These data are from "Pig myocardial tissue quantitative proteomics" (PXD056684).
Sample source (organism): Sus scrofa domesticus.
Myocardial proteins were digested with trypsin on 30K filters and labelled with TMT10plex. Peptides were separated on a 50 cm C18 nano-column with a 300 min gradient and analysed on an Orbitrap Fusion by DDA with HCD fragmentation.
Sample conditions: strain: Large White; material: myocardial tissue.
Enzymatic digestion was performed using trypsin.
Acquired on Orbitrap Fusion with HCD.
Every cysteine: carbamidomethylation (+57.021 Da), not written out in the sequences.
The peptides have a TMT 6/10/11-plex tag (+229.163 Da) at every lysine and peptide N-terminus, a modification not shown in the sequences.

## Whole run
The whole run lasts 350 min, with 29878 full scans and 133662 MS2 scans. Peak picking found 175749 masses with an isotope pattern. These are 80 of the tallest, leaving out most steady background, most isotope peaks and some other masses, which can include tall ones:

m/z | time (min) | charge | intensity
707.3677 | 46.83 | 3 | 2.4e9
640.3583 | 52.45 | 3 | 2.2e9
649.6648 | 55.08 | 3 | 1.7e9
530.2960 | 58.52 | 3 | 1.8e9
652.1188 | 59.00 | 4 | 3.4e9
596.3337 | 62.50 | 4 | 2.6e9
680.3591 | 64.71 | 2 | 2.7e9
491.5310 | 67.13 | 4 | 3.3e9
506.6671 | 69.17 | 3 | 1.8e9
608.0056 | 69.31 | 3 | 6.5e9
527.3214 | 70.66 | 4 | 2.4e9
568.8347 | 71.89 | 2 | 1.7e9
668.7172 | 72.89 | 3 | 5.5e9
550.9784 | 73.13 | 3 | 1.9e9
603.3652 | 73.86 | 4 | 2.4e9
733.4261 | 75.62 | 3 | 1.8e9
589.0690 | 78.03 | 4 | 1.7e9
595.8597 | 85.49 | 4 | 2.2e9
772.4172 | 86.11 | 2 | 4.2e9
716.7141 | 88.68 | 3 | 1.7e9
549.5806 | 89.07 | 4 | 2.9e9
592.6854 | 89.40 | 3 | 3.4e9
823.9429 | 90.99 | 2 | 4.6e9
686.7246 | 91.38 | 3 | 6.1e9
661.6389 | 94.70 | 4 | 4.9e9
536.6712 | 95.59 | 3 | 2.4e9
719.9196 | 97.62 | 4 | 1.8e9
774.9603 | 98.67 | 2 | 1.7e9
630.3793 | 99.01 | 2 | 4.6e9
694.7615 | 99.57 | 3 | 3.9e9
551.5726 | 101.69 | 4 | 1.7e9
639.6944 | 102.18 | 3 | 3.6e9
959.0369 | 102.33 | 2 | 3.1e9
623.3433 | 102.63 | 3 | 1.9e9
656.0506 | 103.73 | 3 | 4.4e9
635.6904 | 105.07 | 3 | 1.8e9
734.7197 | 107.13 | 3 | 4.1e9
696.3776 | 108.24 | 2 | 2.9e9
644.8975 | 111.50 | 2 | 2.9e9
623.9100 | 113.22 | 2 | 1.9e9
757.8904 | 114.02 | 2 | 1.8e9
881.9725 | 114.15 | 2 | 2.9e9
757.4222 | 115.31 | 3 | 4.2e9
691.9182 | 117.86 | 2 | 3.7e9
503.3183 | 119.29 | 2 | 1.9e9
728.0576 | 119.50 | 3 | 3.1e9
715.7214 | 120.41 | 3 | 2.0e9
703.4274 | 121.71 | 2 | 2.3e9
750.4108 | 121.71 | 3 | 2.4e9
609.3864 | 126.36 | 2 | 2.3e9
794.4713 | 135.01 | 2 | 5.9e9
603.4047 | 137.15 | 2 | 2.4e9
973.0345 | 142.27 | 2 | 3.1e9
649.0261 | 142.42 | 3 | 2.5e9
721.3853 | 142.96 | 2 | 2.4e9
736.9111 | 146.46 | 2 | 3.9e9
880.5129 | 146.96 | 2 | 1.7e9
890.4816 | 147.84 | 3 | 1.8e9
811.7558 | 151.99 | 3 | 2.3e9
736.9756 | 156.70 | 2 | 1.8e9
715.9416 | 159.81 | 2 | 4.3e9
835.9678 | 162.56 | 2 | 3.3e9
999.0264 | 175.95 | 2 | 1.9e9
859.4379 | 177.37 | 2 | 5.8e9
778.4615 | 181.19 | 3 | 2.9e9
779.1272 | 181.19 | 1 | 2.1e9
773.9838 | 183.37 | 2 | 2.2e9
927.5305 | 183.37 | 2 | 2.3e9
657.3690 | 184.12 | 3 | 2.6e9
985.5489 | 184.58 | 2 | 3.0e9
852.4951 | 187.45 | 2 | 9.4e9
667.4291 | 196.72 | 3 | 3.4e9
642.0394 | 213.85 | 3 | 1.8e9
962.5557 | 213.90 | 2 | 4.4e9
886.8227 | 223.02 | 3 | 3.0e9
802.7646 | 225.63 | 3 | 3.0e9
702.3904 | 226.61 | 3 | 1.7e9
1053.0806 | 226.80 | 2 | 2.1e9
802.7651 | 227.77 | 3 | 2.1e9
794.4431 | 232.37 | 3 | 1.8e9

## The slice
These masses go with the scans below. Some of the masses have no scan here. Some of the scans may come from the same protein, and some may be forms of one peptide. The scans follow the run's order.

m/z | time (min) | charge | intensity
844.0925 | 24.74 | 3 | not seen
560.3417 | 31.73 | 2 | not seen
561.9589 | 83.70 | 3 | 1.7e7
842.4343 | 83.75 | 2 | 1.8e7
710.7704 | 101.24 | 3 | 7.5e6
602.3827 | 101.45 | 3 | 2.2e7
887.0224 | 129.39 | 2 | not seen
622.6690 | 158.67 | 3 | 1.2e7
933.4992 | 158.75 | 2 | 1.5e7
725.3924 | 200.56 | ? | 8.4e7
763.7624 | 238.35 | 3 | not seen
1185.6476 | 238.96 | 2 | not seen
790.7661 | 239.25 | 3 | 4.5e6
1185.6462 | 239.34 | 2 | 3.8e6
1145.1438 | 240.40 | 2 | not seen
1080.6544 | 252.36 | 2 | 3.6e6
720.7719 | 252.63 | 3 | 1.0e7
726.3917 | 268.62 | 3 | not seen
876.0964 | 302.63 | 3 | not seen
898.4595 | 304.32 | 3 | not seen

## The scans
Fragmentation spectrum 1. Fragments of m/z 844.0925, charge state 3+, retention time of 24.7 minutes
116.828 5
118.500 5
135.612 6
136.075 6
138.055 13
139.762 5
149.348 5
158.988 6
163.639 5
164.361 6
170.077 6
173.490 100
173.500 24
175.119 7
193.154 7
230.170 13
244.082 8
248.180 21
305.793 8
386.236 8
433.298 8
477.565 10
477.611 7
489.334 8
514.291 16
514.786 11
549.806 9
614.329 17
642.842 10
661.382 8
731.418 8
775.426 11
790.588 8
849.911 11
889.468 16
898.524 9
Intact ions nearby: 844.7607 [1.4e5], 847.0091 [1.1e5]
Peptide candidates:
  RAAAAEVEAEGGGGGEGGGGGGGGGK: good
Protein: vitamin-K-epoxide reductase (warfarin-sensitive) (VKORC1L1, A0A8D0XW16)
Marked peaks:
m/z 433.298: y2
m/z 661.382: y6
m/z 775.426: y8
m/z 889.468: y10
m/z 898.524: b7
m/z 514.291: b8 2+
m/z 549.806: b9 2+
m/z 614.329: b10 2+
m/z 642.842: b11 2+
m/z 849.911: b17 2+
m/z 230.170: intact tag

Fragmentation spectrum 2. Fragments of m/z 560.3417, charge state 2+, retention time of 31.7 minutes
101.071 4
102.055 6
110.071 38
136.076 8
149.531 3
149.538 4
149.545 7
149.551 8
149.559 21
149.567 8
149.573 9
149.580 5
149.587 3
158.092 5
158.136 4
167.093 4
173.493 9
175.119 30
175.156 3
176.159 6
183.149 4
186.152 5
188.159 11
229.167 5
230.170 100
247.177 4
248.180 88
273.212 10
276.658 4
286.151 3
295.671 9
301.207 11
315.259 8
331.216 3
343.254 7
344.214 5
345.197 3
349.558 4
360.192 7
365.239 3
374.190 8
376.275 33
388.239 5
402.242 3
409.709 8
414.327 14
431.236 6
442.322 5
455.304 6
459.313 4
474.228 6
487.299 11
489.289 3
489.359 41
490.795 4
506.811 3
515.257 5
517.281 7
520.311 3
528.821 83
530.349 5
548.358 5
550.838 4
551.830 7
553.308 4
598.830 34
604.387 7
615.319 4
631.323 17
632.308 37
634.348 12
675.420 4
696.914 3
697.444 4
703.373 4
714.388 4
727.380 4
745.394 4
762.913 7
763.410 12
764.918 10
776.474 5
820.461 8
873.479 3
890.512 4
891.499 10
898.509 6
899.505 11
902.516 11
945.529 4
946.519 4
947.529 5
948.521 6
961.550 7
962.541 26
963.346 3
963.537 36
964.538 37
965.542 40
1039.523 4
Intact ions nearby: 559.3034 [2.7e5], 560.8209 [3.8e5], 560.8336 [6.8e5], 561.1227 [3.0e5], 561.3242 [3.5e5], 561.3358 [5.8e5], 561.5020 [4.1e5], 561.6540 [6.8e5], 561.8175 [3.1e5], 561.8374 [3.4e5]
Peptide candidates:
  ASGEGIK: speculative
  ASGEGLK: speculative
The sequence fits with Ile and with Leu.
Protein: IQ motif and Sec7 domain ArfGEF 1 (IQSEC1, A0A4X1U1Q3), if the peptide is right
Marked peaks (top candidate):
m/z 376.275: y1
m/z 489.359: y2
m/z 675.420: y4
m/z 301.207: b1
m/z 388.239: b2
m/z 631.323: b5
m/z 273.212: a1
m/z 551.830: prec-NH3 2+
m/z 102.055: immonium E
m/z 230.170: intact tag

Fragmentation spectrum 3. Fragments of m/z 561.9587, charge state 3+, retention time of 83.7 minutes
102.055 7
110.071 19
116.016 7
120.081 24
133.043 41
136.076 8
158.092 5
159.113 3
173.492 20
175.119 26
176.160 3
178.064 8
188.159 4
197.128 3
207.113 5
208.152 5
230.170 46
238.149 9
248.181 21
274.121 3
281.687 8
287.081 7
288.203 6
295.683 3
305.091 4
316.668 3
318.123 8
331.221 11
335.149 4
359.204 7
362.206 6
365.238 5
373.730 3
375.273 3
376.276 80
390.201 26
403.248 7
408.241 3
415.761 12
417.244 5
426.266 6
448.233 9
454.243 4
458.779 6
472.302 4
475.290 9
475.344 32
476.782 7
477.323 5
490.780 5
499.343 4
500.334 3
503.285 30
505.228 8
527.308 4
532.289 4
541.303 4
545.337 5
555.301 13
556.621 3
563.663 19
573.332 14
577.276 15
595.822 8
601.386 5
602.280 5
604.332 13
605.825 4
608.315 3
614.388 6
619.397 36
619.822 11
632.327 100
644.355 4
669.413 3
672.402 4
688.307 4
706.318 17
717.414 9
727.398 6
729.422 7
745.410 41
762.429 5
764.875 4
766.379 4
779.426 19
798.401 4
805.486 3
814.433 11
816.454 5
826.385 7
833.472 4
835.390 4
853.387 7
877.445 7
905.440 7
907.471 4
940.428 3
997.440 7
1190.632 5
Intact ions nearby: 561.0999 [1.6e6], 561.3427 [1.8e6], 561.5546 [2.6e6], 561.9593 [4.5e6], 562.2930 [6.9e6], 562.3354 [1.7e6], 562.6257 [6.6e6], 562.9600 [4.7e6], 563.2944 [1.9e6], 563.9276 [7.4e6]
Peptide candidates:
  CIELCCGSVK: firm
Protein: Sodium/potassium-transporting ATPase subunit alpha-1 (ATP1A1, P05024)
Marked peaks:
m/z 376.276: y1
m/z 475.344: y2
m/z 619.397: y4
m/z 779.426: y5
m/z 390.201: b1
m/z 503.285: b2
m/z 632.327: b3
m/z 745.410: b4
m/z 905.440: b5
m/z 601.386: y4-H2O
m/z 727.398: b4-H2O
m/z 362.206: a1
m/z 475.290: a2
m/z 604.332: a3
m/z 717.414: a4
m/z 877.445: a5
m/z 287.081: int CGS-H2O
m/z 305.091: int CGS
m/z 102.055: immonium E
m/z 133.043: immonium C(cam)
m/z 230.170: intact tag
Looks chimeric with: RGFVGSFEELCR (3+), giving y1 175.119, y2 335.149, y3 448.233, y4 577.276, y5 706.318, y6 853.387, y8 997.440

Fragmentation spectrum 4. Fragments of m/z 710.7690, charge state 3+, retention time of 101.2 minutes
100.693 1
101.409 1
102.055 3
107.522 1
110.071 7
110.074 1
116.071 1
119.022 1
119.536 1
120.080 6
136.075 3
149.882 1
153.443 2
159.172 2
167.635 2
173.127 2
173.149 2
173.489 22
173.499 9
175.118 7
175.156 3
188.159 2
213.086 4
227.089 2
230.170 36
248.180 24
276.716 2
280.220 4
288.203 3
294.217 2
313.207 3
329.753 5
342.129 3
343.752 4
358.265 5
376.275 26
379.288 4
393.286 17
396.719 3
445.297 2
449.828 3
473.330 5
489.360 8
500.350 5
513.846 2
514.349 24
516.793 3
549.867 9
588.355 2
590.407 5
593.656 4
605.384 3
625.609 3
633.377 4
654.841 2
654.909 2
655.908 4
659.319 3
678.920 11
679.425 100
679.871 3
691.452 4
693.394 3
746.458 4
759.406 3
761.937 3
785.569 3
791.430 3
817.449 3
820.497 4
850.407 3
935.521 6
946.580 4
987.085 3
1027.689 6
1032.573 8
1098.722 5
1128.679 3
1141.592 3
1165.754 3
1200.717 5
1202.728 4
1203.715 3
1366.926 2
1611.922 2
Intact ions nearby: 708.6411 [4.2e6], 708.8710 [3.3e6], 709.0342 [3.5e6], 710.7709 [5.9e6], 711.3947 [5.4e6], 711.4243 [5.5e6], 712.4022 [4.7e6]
Peptide candidates:
  KVVLEAPDETTLK: firm
Protein: Adenylate cyclase type 3 (A0A8D1N5L2)
Marked peaks:
m/z 376.275: y1
m/z 489.360: y2
m/z 590.407: y3
m/z 691.452: y4
m/z 820.497: y5
m/z 935.521: y6
m/z 1032.573: y7
m/z 516.793: y7 2+
m/z 294.217: b1 2+
m/z 343.752: b2 2+
m/z 785.569: b3
m/z 393.286: b3 2+
m/z 449.828: b4 2+
m/z 1027.689: b5
m/z 514.349: b5 2+
m/z 1098.722: b6
m/z 549.867: b6 2+
m/z 655.908: b8 2+
m/z 358.265: y1-H2O
m/z 342.129: int PDE
m/z 102.055: immonium E
m/z 230.170: intact tag

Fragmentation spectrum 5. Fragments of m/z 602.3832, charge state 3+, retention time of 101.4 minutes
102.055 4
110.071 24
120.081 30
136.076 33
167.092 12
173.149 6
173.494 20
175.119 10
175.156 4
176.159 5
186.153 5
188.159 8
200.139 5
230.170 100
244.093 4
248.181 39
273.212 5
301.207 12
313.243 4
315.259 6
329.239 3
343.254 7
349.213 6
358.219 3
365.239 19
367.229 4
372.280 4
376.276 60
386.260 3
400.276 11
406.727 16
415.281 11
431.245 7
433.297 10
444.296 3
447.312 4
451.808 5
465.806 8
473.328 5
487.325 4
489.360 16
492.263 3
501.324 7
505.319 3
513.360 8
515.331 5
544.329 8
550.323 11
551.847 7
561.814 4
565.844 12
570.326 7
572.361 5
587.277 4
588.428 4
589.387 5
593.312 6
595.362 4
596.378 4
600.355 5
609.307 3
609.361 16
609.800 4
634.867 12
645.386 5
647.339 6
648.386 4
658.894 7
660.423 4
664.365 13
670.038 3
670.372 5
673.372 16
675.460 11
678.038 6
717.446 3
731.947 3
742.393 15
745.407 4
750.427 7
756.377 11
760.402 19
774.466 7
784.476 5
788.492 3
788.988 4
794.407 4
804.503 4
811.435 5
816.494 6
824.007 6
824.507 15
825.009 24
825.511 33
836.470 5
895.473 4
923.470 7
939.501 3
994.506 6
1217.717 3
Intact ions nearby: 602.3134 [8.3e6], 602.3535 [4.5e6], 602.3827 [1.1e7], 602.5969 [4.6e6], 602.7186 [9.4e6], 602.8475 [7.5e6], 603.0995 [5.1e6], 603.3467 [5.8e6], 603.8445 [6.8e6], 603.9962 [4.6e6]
Peptide candidates:
  LKETAESVLK: firm
Protein: Heat shock 70 kDa protein 4 (HSPA4, A0A8D1Y8A4)
Marked peaks:
m/z 376.276: y1
m/z 489.360: y2
m/z 588.428: y3
m/z 675.460: y4
m/z 804.503: y5
m/z 731.947: y9 2+
m/z 343.254: b1
m/z 415.281: b3 2+
m/z 465.806: b4 2+
m/z 501.324: b5 2+
m/z 565.844: b6 2+
m/z 1217.717: b7
m/z 609.361: b7 2+
m/z 658.894: b8 2+
m/z 600.355: b7-H2O 2+
m/z 315.259: a1
m/z 596.378: prec-H2O 3+
m/z 102.055: immonium E
m/z 230.170: intact tag

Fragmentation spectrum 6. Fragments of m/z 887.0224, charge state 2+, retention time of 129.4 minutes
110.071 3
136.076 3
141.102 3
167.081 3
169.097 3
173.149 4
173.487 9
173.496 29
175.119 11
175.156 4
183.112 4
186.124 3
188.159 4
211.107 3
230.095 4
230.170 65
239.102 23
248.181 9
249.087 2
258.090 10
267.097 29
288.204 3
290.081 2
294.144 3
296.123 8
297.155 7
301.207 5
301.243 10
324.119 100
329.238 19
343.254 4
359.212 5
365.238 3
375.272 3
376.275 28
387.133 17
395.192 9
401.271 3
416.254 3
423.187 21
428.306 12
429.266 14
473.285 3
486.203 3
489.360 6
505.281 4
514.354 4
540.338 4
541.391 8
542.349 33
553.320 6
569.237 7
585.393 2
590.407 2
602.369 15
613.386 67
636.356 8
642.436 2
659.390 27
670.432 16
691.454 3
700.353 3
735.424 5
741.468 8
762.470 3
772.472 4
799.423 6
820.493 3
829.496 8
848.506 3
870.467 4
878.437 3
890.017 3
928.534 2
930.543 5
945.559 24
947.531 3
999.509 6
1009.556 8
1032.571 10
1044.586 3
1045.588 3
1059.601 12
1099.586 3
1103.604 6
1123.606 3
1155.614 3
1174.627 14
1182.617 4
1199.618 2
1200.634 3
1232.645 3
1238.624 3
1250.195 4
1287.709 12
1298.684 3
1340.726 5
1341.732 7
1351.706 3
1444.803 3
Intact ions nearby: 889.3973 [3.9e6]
Relative to scan 4, the neutral mass is about 357.25 Da lighter. Recurring here: scan 4's y1, y2, y3, y4, y5 and y7. Moved by the same mass: that scan's b3 to 428.306 (b2 here), b5 to 670.432 (b4 here), b6 to 741.468 (b5 here).
Peptide candidates:
  VVLEAPDETTLK: good
Protein: Adenylate cyclase type 3 (A0A8D1N5L2)
Marked peaks:
m/z 376.275: y1
m/z 489.360: y2
m/z 590.407: y3
m/z 691.454: y4
m/z 820.493: y5
m/z 1032.571: y7
m/z 1103.604: y8
m/z 1232.645: y9
m/z 1444.803: y11
m/z 329.238: b1
m/z 428.306: b2
m/z 541.391: b3
m/z 670.432: b4
m/z 741.468: b5
m/z 301.243: a1
m/z 642.436: a4
m/z 230.170: intact tag

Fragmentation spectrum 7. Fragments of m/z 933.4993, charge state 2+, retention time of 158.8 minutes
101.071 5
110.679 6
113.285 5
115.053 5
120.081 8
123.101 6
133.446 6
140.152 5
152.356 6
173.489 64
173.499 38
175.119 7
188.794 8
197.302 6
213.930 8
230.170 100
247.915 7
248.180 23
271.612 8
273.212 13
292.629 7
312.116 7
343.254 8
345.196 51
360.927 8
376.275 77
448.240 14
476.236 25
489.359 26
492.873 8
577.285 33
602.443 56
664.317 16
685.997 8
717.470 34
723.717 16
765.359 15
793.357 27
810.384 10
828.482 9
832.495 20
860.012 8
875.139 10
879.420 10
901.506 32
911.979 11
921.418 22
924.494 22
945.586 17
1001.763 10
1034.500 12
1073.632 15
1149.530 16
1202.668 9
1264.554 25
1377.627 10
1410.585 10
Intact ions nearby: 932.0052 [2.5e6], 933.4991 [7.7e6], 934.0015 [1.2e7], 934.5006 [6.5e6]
Peptide candidates:
  DMTSEQLDDILK: firm
Protein: Sodium/potassium-transporting ATPase subunit alpha-1 (ATP1A1, P05024)
Marked peaks:
m/z 376.275: y1
m/z 489.359: y2
m/z 602.443: y3
m/z 717.470: y4
m/z 832.495: y5
m/z 945.586: y6
m/z 1073.632: y7
m/z 345.196: b1
m/z 476.236: b2
m/z 577.285: b3
m/z 664.317: b4
m/z 793.357: b5
m/z 921.418: b6
m/z 1034.500: b7
m/z 1149.530: b8
m/z 1264.554: b9
m/z 1377.627: b10
m/z 448.240: a2
m/z 765.359: a5
m/z 924.494: prec-H2O 2+
m/z 101.071: immonium Q
m/z 230.170: intact tag

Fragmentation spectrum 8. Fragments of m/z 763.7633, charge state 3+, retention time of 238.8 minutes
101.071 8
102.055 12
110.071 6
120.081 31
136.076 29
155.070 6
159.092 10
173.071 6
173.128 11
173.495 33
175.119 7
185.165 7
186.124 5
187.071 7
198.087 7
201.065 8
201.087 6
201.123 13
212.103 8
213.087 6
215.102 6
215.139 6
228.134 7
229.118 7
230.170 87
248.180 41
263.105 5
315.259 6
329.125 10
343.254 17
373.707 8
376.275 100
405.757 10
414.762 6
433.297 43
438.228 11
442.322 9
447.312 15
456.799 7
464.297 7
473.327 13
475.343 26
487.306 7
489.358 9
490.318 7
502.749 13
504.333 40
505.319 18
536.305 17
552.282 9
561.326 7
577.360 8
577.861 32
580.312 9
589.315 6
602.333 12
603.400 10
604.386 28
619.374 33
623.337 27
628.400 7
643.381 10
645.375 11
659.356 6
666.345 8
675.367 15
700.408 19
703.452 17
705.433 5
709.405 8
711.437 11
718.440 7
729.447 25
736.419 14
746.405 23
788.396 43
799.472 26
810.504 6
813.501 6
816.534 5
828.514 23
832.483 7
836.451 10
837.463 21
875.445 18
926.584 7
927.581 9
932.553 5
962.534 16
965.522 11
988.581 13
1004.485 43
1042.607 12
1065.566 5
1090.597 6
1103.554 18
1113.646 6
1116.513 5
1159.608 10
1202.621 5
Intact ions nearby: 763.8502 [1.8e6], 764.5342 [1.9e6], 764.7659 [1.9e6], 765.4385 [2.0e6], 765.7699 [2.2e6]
Peptide candidates:
  MSINAEEVVVGDLVEVK: firm
Protein: Sodium/potassium-transporting ATPase subunit alpha-1 (ATP1A1, P05024)
Marked peaks:
m/z 376.275: y1
m/z 475.343: y2
m/z 604.386: y3
m/z 703.452: y4
m/z 816.534: y5
m/z 988.581: y7
m/z 561.326: b3
m/z 675.367: b4
m/z 746.405: b5
m/z 875.445: b6
m/z 1004.485: b7
m/z 1103.554: b8
m/z 1202.621: b9
m/z 102.055: immonium E
m/z 230.170: intact tag
Looks chimeric with: LVWTVVDANVQTLSCK (3+), giving b2 442.322, y2 536.305, y3 623.337, b3 628.400, b4 729.447, y4 736.419, b5 828.514, y5 837.463, b6 927.581, y6 965.522, b7 1042.607, b8 1113.646

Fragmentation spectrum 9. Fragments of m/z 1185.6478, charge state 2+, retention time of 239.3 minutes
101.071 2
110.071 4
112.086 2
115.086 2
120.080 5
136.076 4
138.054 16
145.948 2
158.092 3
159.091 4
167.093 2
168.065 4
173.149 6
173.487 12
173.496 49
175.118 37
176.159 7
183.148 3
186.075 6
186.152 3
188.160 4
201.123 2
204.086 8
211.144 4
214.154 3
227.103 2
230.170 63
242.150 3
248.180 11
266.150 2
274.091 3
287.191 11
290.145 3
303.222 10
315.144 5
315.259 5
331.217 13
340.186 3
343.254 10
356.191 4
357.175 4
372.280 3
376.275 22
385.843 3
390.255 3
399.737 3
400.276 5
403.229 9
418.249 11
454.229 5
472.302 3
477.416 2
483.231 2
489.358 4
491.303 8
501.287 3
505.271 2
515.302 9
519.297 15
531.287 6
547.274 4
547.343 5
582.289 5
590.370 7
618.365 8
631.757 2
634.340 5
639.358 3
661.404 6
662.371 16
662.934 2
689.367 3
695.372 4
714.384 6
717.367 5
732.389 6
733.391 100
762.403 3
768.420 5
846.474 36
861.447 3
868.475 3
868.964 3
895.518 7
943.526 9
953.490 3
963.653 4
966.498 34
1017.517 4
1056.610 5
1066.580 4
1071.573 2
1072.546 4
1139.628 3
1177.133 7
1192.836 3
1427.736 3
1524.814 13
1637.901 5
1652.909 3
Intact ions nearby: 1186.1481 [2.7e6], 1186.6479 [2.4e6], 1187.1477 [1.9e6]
Peptide candidates:
  TSTVDLPIENQLLWQIDR: firm
Protein: Heat shock 70 kDa protein 4 (HSPA4, A0A8D1Y8A4)
Marked peaks:
m/z 175.118: y1
m/z 290.145: y2
m/z 403.229: y3
m/z 531.287: y4
m/z 717.367: y5
m/z 714.384: y11 2+
m/z 1524.814: y12
m/z 1637.901: y13
m/z 331.217: b1
m/z 418.249: b2
m/z 519.297: b3
m/z 618.365: b4
m/z 733.391: b5
m/z 846.474: b6
m/z 943.526: b7
m/z 1056.610: b8
m/z 158.092: y1-NH3
m/z 501.287: b3-H2O
m/z 303.222: a1
m/z 390.255: a2
m/z 491.303: a3
m/z 590.370: a4
m/z 1177.133: prec-NH3 2+
m/z 340.186: int PIE
m/z 356.191: int NQL
m/z 357.175: int IEN
m/z 454.229: int PIEN
m/z 582.289: int PIENQ
m/z 695.372: int PIENQL
m/z 101.071: immonium Q
m/z 112.086: immonium R-NH3
m/z 159.091: immonium W
m/z 230.170: intact tag

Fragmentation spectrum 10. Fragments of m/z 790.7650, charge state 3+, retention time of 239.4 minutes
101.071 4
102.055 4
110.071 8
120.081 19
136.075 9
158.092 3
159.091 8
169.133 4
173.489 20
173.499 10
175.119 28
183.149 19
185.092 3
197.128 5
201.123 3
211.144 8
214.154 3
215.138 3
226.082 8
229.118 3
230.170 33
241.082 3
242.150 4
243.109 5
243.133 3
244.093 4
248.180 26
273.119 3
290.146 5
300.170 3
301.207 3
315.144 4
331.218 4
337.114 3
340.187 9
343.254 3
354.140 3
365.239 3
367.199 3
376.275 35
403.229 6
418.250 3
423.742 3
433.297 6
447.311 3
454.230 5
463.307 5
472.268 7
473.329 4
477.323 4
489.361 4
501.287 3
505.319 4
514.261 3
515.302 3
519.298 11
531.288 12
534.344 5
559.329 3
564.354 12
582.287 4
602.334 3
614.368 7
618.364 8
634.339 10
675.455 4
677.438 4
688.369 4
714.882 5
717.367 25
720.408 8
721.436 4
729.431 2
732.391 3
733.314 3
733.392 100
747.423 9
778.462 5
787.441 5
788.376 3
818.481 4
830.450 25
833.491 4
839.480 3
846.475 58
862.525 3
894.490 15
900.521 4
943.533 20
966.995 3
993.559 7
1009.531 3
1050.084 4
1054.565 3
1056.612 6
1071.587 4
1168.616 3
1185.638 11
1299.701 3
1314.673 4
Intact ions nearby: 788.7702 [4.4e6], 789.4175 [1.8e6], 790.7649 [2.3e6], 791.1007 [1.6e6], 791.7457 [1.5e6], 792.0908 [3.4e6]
The same neutral mass as scan 9, at another charge and at about the same time. The peaks in common include that scan's b6, b7, b8, y1, y2, y3, y4 and y5.
Peptide candidates:
  TSTVDLPIENQLLWQIDR: firm
Protein: Heat shock 70 kDa protein 4 (HSPA4, A0A8D1Y8A4)
Marked peaks:
m/z 175.119: y1
m/z 290.146: y2
m/z 403.229: y3
m/z 531.288: y4
m/z 717.367: y5
m/z 830.450: y6
m/z 472.268: y7 2+
m/z 1071.587: y8
m/z 1314.673: y10
m/z 331.218: b1
m/z 418.250: b2
m/z 519.298: b3
m/z 618.364: b4
m/z 733.392: b5
m/z 846.475: b6
m/z 943.533: b7
m/z 1056.612: b8
m/z 1299.701: b10
m/z 158.092: y1-NH3
m/z 273.119: y2-NH3
m/z 514.261: y4-NH3
m/z 1054.565: y8-NH3
m/z 1168.616: y9-NH3
m/z 501.287: b3-H2O
m/z 818.481: a6
m/z 1185.638: prec 2+
m/z 183.149: int LP-CO
m/z 201.123: int TV
m/z 211.144: int LP
m/z 214.154: int QL-CO
m/z 215.138: int IE-CO
m/z 226.082: int EN-H2O
m/z 229.118: int DL
m/z 242.150: int QL
m/z 243.109: int NQ
m/z 243.133: int IE
m/z 244.093: int EN
m/z 300.170: int LW
m/z 315.144: int WQ
m/z 340.187: int PIE
m/z 454.230: int PIEN
m/z 582.287: int PIENQ
m/z 101.071: immonium Q
m/z 102.055: immonium E
m/z 159.091: immonium W
m/z 230.170: intact tag
Looks chimeric with: AAFDIFVLGAEDGCISTK (3+), giving y1 376.275, y2 477.323, y3 564.354, b4 634.339, y4 677.438, b5 747.423, b6 894.490, b7 993.559

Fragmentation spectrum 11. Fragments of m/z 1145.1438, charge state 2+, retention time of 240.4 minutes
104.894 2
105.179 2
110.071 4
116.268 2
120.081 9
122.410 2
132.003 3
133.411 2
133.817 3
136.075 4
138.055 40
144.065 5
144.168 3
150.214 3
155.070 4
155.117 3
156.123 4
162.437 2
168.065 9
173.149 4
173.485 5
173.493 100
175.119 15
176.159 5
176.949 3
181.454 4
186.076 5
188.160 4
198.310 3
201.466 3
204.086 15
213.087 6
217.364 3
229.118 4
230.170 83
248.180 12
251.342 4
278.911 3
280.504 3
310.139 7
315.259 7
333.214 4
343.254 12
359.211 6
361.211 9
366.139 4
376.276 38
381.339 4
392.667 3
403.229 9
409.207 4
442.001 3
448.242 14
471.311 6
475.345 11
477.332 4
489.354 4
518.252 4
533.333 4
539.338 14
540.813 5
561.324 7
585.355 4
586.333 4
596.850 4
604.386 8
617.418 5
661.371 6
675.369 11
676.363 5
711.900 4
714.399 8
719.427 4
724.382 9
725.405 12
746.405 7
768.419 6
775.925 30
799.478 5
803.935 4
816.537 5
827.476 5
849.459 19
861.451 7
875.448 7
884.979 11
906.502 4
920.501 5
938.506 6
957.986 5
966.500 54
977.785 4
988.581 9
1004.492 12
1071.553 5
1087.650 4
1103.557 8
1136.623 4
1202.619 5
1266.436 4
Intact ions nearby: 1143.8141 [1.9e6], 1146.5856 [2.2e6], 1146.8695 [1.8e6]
The same neutral mass as scan 8, in a different charge state, but 2 min later. The peaks in common include that scan's b7, b8, b9, y1, y2, y3, y5 and y7.
Peptide candidates:
  MSINAEEVVVGDLVEVK: firm
Protein: Sodium/potassium-transporting ATPase subunit alpha-1 (ATP1A1, P05024)
Marked peaks:
m/z 376.276: y1
m/z 475.345: y2
m/z 604.386: y3
m/z 816.537: y5
m/z 988.581: y7
m/z 1087.650: y8
m/z 361.211: b1
m/z 448.242: b2
m/z 561.324: b3
m/z 675.369: b4
m/z 746.405: b5
m/z 875.448: b6
m/z 1004.492: b7
m/z 1103.557: b8
m/z 1202.619: b9
m/z 585.355: y9-NH3 2+
m/z 333.214: a1
m/z 533.333: a3
m/z 1136.623: prec-NH3 2+
m/z 230.170: intact tag

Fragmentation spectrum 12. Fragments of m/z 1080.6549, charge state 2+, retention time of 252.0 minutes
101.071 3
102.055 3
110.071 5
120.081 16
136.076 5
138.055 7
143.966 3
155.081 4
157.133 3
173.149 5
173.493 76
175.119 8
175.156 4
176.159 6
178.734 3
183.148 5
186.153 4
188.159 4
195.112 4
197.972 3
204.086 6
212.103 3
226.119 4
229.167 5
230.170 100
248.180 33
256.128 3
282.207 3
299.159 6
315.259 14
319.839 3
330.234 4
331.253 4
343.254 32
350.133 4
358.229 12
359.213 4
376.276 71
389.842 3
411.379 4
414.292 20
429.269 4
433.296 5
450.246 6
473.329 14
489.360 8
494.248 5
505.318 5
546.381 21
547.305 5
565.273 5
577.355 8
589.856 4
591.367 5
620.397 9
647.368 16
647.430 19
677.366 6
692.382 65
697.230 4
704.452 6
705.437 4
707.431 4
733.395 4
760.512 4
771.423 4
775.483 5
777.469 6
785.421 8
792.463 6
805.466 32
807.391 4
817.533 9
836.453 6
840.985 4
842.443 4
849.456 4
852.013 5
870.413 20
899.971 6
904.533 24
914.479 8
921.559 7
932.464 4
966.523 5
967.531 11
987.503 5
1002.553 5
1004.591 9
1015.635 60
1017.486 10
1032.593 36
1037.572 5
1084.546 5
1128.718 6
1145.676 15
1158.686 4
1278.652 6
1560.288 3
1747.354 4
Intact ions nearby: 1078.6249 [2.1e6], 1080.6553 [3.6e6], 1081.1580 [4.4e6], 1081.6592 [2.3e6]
Peptide candidates:
  LAYDIVQLPTGLTGIK: firm
Protein: Heat shock 70 kDa protein 4 (HSPA4, A0A8D1Y8A4)
Marked peaks:
m/z 376.276: y1
m/z 489.360: y2
m/z 546.381: y3
m/z 647.430: y4
m/z 760.512: y5
m/z 817.533: y6
m/z 1015.635: y8
m/z 1128.718: y9
m/z 343.254: b1
m/z 414.292: b2
m/z 577.355: b3
m/z 692.382: b4
m/z 805.466: b5
m/z 904.533: b6
m/z 1032.593: b7
m/z 1145.676: b8
m/z 315.259: a1
m/z 777.469: a5
m/z 1004.591: a7
m/z 256.128: int PTG
m/z 350.133: int AYD
m/z 101.071: immonium Q
m/z 136.076: immonium Y
m/z 230.170: intact tag

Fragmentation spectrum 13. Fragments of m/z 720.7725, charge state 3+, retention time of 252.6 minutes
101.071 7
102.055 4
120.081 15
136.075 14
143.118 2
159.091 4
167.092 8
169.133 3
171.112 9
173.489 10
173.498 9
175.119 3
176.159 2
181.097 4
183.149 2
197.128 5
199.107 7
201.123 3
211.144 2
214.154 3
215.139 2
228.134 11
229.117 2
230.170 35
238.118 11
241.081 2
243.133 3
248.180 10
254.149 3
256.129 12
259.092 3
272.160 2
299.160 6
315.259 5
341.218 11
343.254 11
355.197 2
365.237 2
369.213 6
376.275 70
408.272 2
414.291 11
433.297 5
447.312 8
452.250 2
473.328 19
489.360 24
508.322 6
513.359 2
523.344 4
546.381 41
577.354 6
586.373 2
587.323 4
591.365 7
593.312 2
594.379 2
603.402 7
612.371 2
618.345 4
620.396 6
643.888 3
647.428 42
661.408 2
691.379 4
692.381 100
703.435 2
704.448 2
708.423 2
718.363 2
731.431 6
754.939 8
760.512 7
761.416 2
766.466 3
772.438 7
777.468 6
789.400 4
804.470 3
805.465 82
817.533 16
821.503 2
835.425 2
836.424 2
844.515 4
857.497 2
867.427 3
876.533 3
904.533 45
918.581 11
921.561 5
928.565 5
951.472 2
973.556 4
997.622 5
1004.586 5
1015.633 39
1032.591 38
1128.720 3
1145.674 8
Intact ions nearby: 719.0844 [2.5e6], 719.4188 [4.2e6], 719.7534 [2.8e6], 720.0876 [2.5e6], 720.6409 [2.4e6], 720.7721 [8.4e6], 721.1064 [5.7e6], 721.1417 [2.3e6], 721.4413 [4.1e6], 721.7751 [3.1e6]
The same neutral mass as scan 12, in a different charge state. Shared peaks include scan 12's y1, y2, y3, y4, y5, y6, y8 and y9.
Peptide candidates:
  LAYDIVQLPTGLTGIK: firm
Protein: Heat shock 70 kDa protein 4 (HSPA4, A0A8D1Y8A4)
Marked peaks:
m/z 376.275: y1
m/z 489.360: y2
m/z 546.381: y3
m/z 647.428: y4
m/z 760.512: y5
m/z 817.533: y6
m/z 918.581: y7
m/z 1015.633: y8
m/z 508.322: y8 2+
m/z 1128.720: y9
m/z 343.254: b1
m/z 414.291: b2
m/z 577.354: b3
m/z 692.381: b4
m/z 805.465: b5
m/z 904.533: b6
m/z 1032.591: b7
m/z 1145.674: b8
m/z 997.622: y8-H2O
m/z 315.259: a1
m/z 777.468: a5
m/z 876.533: a6
m/z 143.118: int GL-CO
m/z 171.112: int GL
m/z 181.097: int PT-H2O
m/z 183.149: int LP-CO
m/z 197.128: int LT-H2O
m/z 199.107: int PT
m/z 201.123: int DI-CO
m/z 211.144: int LP
m/z 215.139: int LT
m/z 228.134: int VQ
m/z 229.117: int DI
m/z 238.118: int PTG-H2O
m/z 254.149: int TGL-H2O
m/z 256.129: int PTG
m/z 272.160: int TGL
m/z 341.218: int IVQ
m/z 369.213: int LPTG
m/z 101.071: immonium Q
m/z 136.075: immonium Y
m/z 230.170: intact tag

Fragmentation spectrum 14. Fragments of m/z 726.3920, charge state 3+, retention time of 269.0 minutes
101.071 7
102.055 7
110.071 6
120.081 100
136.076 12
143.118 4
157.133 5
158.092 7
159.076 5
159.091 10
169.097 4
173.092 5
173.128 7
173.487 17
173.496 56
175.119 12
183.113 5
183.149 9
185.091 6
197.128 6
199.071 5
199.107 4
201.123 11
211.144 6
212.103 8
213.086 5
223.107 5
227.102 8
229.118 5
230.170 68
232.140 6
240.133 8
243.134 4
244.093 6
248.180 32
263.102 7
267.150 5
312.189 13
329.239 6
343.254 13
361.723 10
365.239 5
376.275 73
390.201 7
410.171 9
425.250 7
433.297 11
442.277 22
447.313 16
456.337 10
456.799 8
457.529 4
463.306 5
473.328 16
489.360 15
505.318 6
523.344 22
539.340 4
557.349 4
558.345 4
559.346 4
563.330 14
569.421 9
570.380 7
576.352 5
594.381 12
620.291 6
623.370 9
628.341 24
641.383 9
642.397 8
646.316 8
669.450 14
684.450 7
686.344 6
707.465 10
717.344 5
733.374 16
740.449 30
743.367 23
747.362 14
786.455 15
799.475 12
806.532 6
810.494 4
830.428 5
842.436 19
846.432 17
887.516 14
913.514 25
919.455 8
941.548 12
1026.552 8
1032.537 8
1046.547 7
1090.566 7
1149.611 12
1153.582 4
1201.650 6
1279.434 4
Peptide candidates:
  ILLDDNFASIVTGVEEGR: firm
Protein: Sodium/potassium-transporting ATPase subunit alpha-1 (ATP1A1, P05024) (or a close relative)
Marked peaks:
m/z 175.119: y1
m/z 232.140: y2
m/z 646.316: y6
m/z 747.362: y7
m/z 846.432: y8
m/z 1046.547: y10
m/z 343.254: b1
m/z 456.337: b2
m/z 569.421: b3
m/z 684.450: b4
m/z 799.475: b5
m/z 913.514: b6
m/z 158.092: y1-NH3
m/z 102.055: immonium E
m/z 120.081: immonium F
m/z 230.170: intact tag

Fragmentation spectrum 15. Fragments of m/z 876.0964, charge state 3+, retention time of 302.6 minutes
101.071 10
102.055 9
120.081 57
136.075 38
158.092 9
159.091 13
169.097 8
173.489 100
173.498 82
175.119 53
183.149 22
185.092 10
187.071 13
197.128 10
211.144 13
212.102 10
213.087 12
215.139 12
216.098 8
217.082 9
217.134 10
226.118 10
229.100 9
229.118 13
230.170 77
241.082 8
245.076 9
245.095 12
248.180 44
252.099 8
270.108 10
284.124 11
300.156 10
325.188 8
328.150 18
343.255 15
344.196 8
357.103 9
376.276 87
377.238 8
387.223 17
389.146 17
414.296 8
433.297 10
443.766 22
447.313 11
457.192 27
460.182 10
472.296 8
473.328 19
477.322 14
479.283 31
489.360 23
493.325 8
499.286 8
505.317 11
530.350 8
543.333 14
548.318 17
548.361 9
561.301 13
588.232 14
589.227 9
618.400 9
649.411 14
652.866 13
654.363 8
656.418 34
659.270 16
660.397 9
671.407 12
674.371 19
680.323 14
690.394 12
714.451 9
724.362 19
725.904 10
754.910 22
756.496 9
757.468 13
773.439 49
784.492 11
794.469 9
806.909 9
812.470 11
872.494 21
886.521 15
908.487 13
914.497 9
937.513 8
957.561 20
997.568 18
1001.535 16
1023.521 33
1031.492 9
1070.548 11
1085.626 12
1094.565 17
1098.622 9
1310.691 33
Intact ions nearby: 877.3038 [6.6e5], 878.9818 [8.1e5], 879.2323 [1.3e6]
Peptide candidates:
  LEAITDEENDMLDLAYGLTDR: firm
Protein: Adrenodoxin, mitochondrial (FDX1, P00258)
Marked peaks:
m/z 175.119: y1
m/z 561.301: y5
m/z 724.362: y6
m/z 908.487: y8
m/z 1023.521: y9
m/z 343.255: b1
m/z 472.296: b2
m/z 543.333: b3
m/z 656.418: b4
m/z 757.468: b5
m/z 872.494: b6
m/z 1001.535: b7
m/z 158.092: y1-NH3
m/z 102.055: immonium E
m/z 136.075: immonium Y
m/z 230.170: intact tag
Looks chimeric with: LAWALIEDNCEALSYTATK (3+), giving y1 376.276, y2 477.322, y3 548.361, y4 649.411, b4 671.407, b5 784.492, y5 812.470

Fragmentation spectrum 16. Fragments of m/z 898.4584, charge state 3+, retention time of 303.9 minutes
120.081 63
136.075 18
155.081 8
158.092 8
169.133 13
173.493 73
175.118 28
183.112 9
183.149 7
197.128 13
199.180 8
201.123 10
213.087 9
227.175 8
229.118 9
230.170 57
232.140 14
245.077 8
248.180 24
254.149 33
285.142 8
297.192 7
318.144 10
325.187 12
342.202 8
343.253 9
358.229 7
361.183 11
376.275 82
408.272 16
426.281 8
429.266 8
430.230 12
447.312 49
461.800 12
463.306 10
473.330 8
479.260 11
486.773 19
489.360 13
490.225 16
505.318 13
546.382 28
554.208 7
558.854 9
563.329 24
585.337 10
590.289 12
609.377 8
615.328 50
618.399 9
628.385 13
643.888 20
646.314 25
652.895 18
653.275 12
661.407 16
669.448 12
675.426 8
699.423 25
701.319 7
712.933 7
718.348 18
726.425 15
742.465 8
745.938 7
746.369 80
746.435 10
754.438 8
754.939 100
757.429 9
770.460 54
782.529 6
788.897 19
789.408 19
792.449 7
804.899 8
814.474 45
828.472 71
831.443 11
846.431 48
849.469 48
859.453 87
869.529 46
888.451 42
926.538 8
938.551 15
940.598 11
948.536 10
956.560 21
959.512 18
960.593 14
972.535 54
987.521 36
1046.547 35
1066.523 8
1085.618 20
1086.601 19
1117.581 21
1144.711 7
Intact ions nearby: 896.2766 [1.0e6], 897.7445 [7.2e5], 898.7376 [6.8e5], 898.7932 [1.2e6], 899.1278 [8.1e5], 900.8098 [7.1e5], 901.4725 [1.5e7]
Relative to scan 14, this peptide measures about 516.20 Da heavier. The peaks in common include scan 14's y1, y2, y6, y8 and y10. Shifted by that mass: scan 14's b1 to 859.453 (b6 here), b2 to 972.535 (b7 here), b3 to 1085.618 (b8 here).
Peptide candidates:
  QAADMILLDDNFASIVTGVEEGR: firm
Protein: Sodium/potassium-transporting ATPase subunit alpha-1 (ATP1A1, P05024) (or a close relative)
Marked peaks:
m/z 175.118: y1
m/z 232.140: y2
m/z 361.183: y3
m/z 490.225: y4
m/z 646.314: y6
m/z 846.431: y8
m/z 959.512: y9
m/z 1046.547: y10
m/z 1117.581: y11
m/z 358.229: b1
m/z 429.266: b2
m/z 615.328: b4
m/z 746.369: b5
m/z 859.453: b6
m/z 972.535: b7
m/z 1085.618: b8
m/z 158.092: y1-NH3
m/z 342.202: int LLD
m/z 120.081: immonium F
m/z 230.170: intact tag

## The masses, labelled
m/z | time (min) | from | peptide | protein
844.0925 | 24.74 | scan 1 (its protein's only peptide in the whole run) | RAAAAEVEAEGGGGGEGGGGGGGGGK | VKORC1L1 (rests on one peptide)
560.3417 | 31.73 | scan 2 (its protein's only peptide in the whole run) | ASGEGIK (only a guess) | IQSEC1, if the peptide is right (rests on one peptide)
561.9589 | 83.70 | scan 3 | CIELCCGSVK | ATP1A1
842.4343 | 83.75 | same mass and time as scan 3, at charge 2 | CIELCCGSVK | ATP1A1
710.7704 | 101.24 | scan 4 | KVVLEAPDETTLK | Adenylate cyclase type 3 (A0A8D1N5L2)
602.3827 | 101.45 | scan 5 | LKETAESVLK | HSPA4
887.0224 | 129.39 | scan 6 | VVLEAPDETTLK | Adenylate cyclase type 3 (A0A8D1N5L2)
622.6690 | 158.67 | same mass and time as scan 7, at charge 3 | DMTSEQLDDILK | ATP1A1
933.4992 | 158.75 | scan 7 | DMTSEQLDDILK | ATP1A1
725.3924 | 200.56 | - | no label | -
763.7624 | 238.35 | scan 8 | MSINAEEVVVGDLVEVK | ATP1A1
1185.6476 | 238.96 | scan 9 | TSTVDLPIENQLLWQIDR | HSPA4
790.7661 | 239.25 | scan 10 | TSTVDLPIENQLLWQIDR | HSPA4
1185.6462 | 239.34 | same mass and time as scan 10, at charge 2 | TSTVDLPIENQLLWQIDR | HSPA4
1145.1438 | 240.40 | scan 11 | MSINAEEVVVGDLVEVK | ATP1A1
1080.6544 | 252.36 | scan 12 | LAYDIVQLPTGLTGIK | HSPA4
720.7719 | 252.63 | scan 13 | LAYDIVQLPTGLTGIK | HSPA4
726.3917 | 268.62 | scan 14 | ILLDDNFASIVTGVEEGR | ATP1A1 (or a close relative)
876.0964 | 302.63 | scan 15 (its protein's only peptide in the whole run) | LEAITDEENDMLDLAYGLTDR | FDX1 (rests on one peptide)
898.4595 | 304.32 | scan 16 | QAADMILLDDNFASIVTGVEEGR | ATP1A1 (or a close relative)

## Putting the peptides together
- Scans 3, 7, 8, 11, 14 and 16: 5 peptides of Sodium/potassium-transporting ATPase subunit alpha-1 (ATP1A1, P05024). These scans cover residues 176-192, 457-466, 670-681 and 742-764 of its 1021 residues. 2 of the peptides could also come from a close relative.
- Scans 4 and 6: 2 peptides of Adenylate cyclase type 3 (A0A8D1N5L2). These scans cover residues 1260-1272 of its 1320 residues.
- Scans 5, 9, 10, 12 and 13: 3 peptides of Heat shock 70 kDa protein 4 (HSPA4, A0A8D1Y8A4). These scans cover residues 87-102, 125-134 and 574-591 of its 848 residues.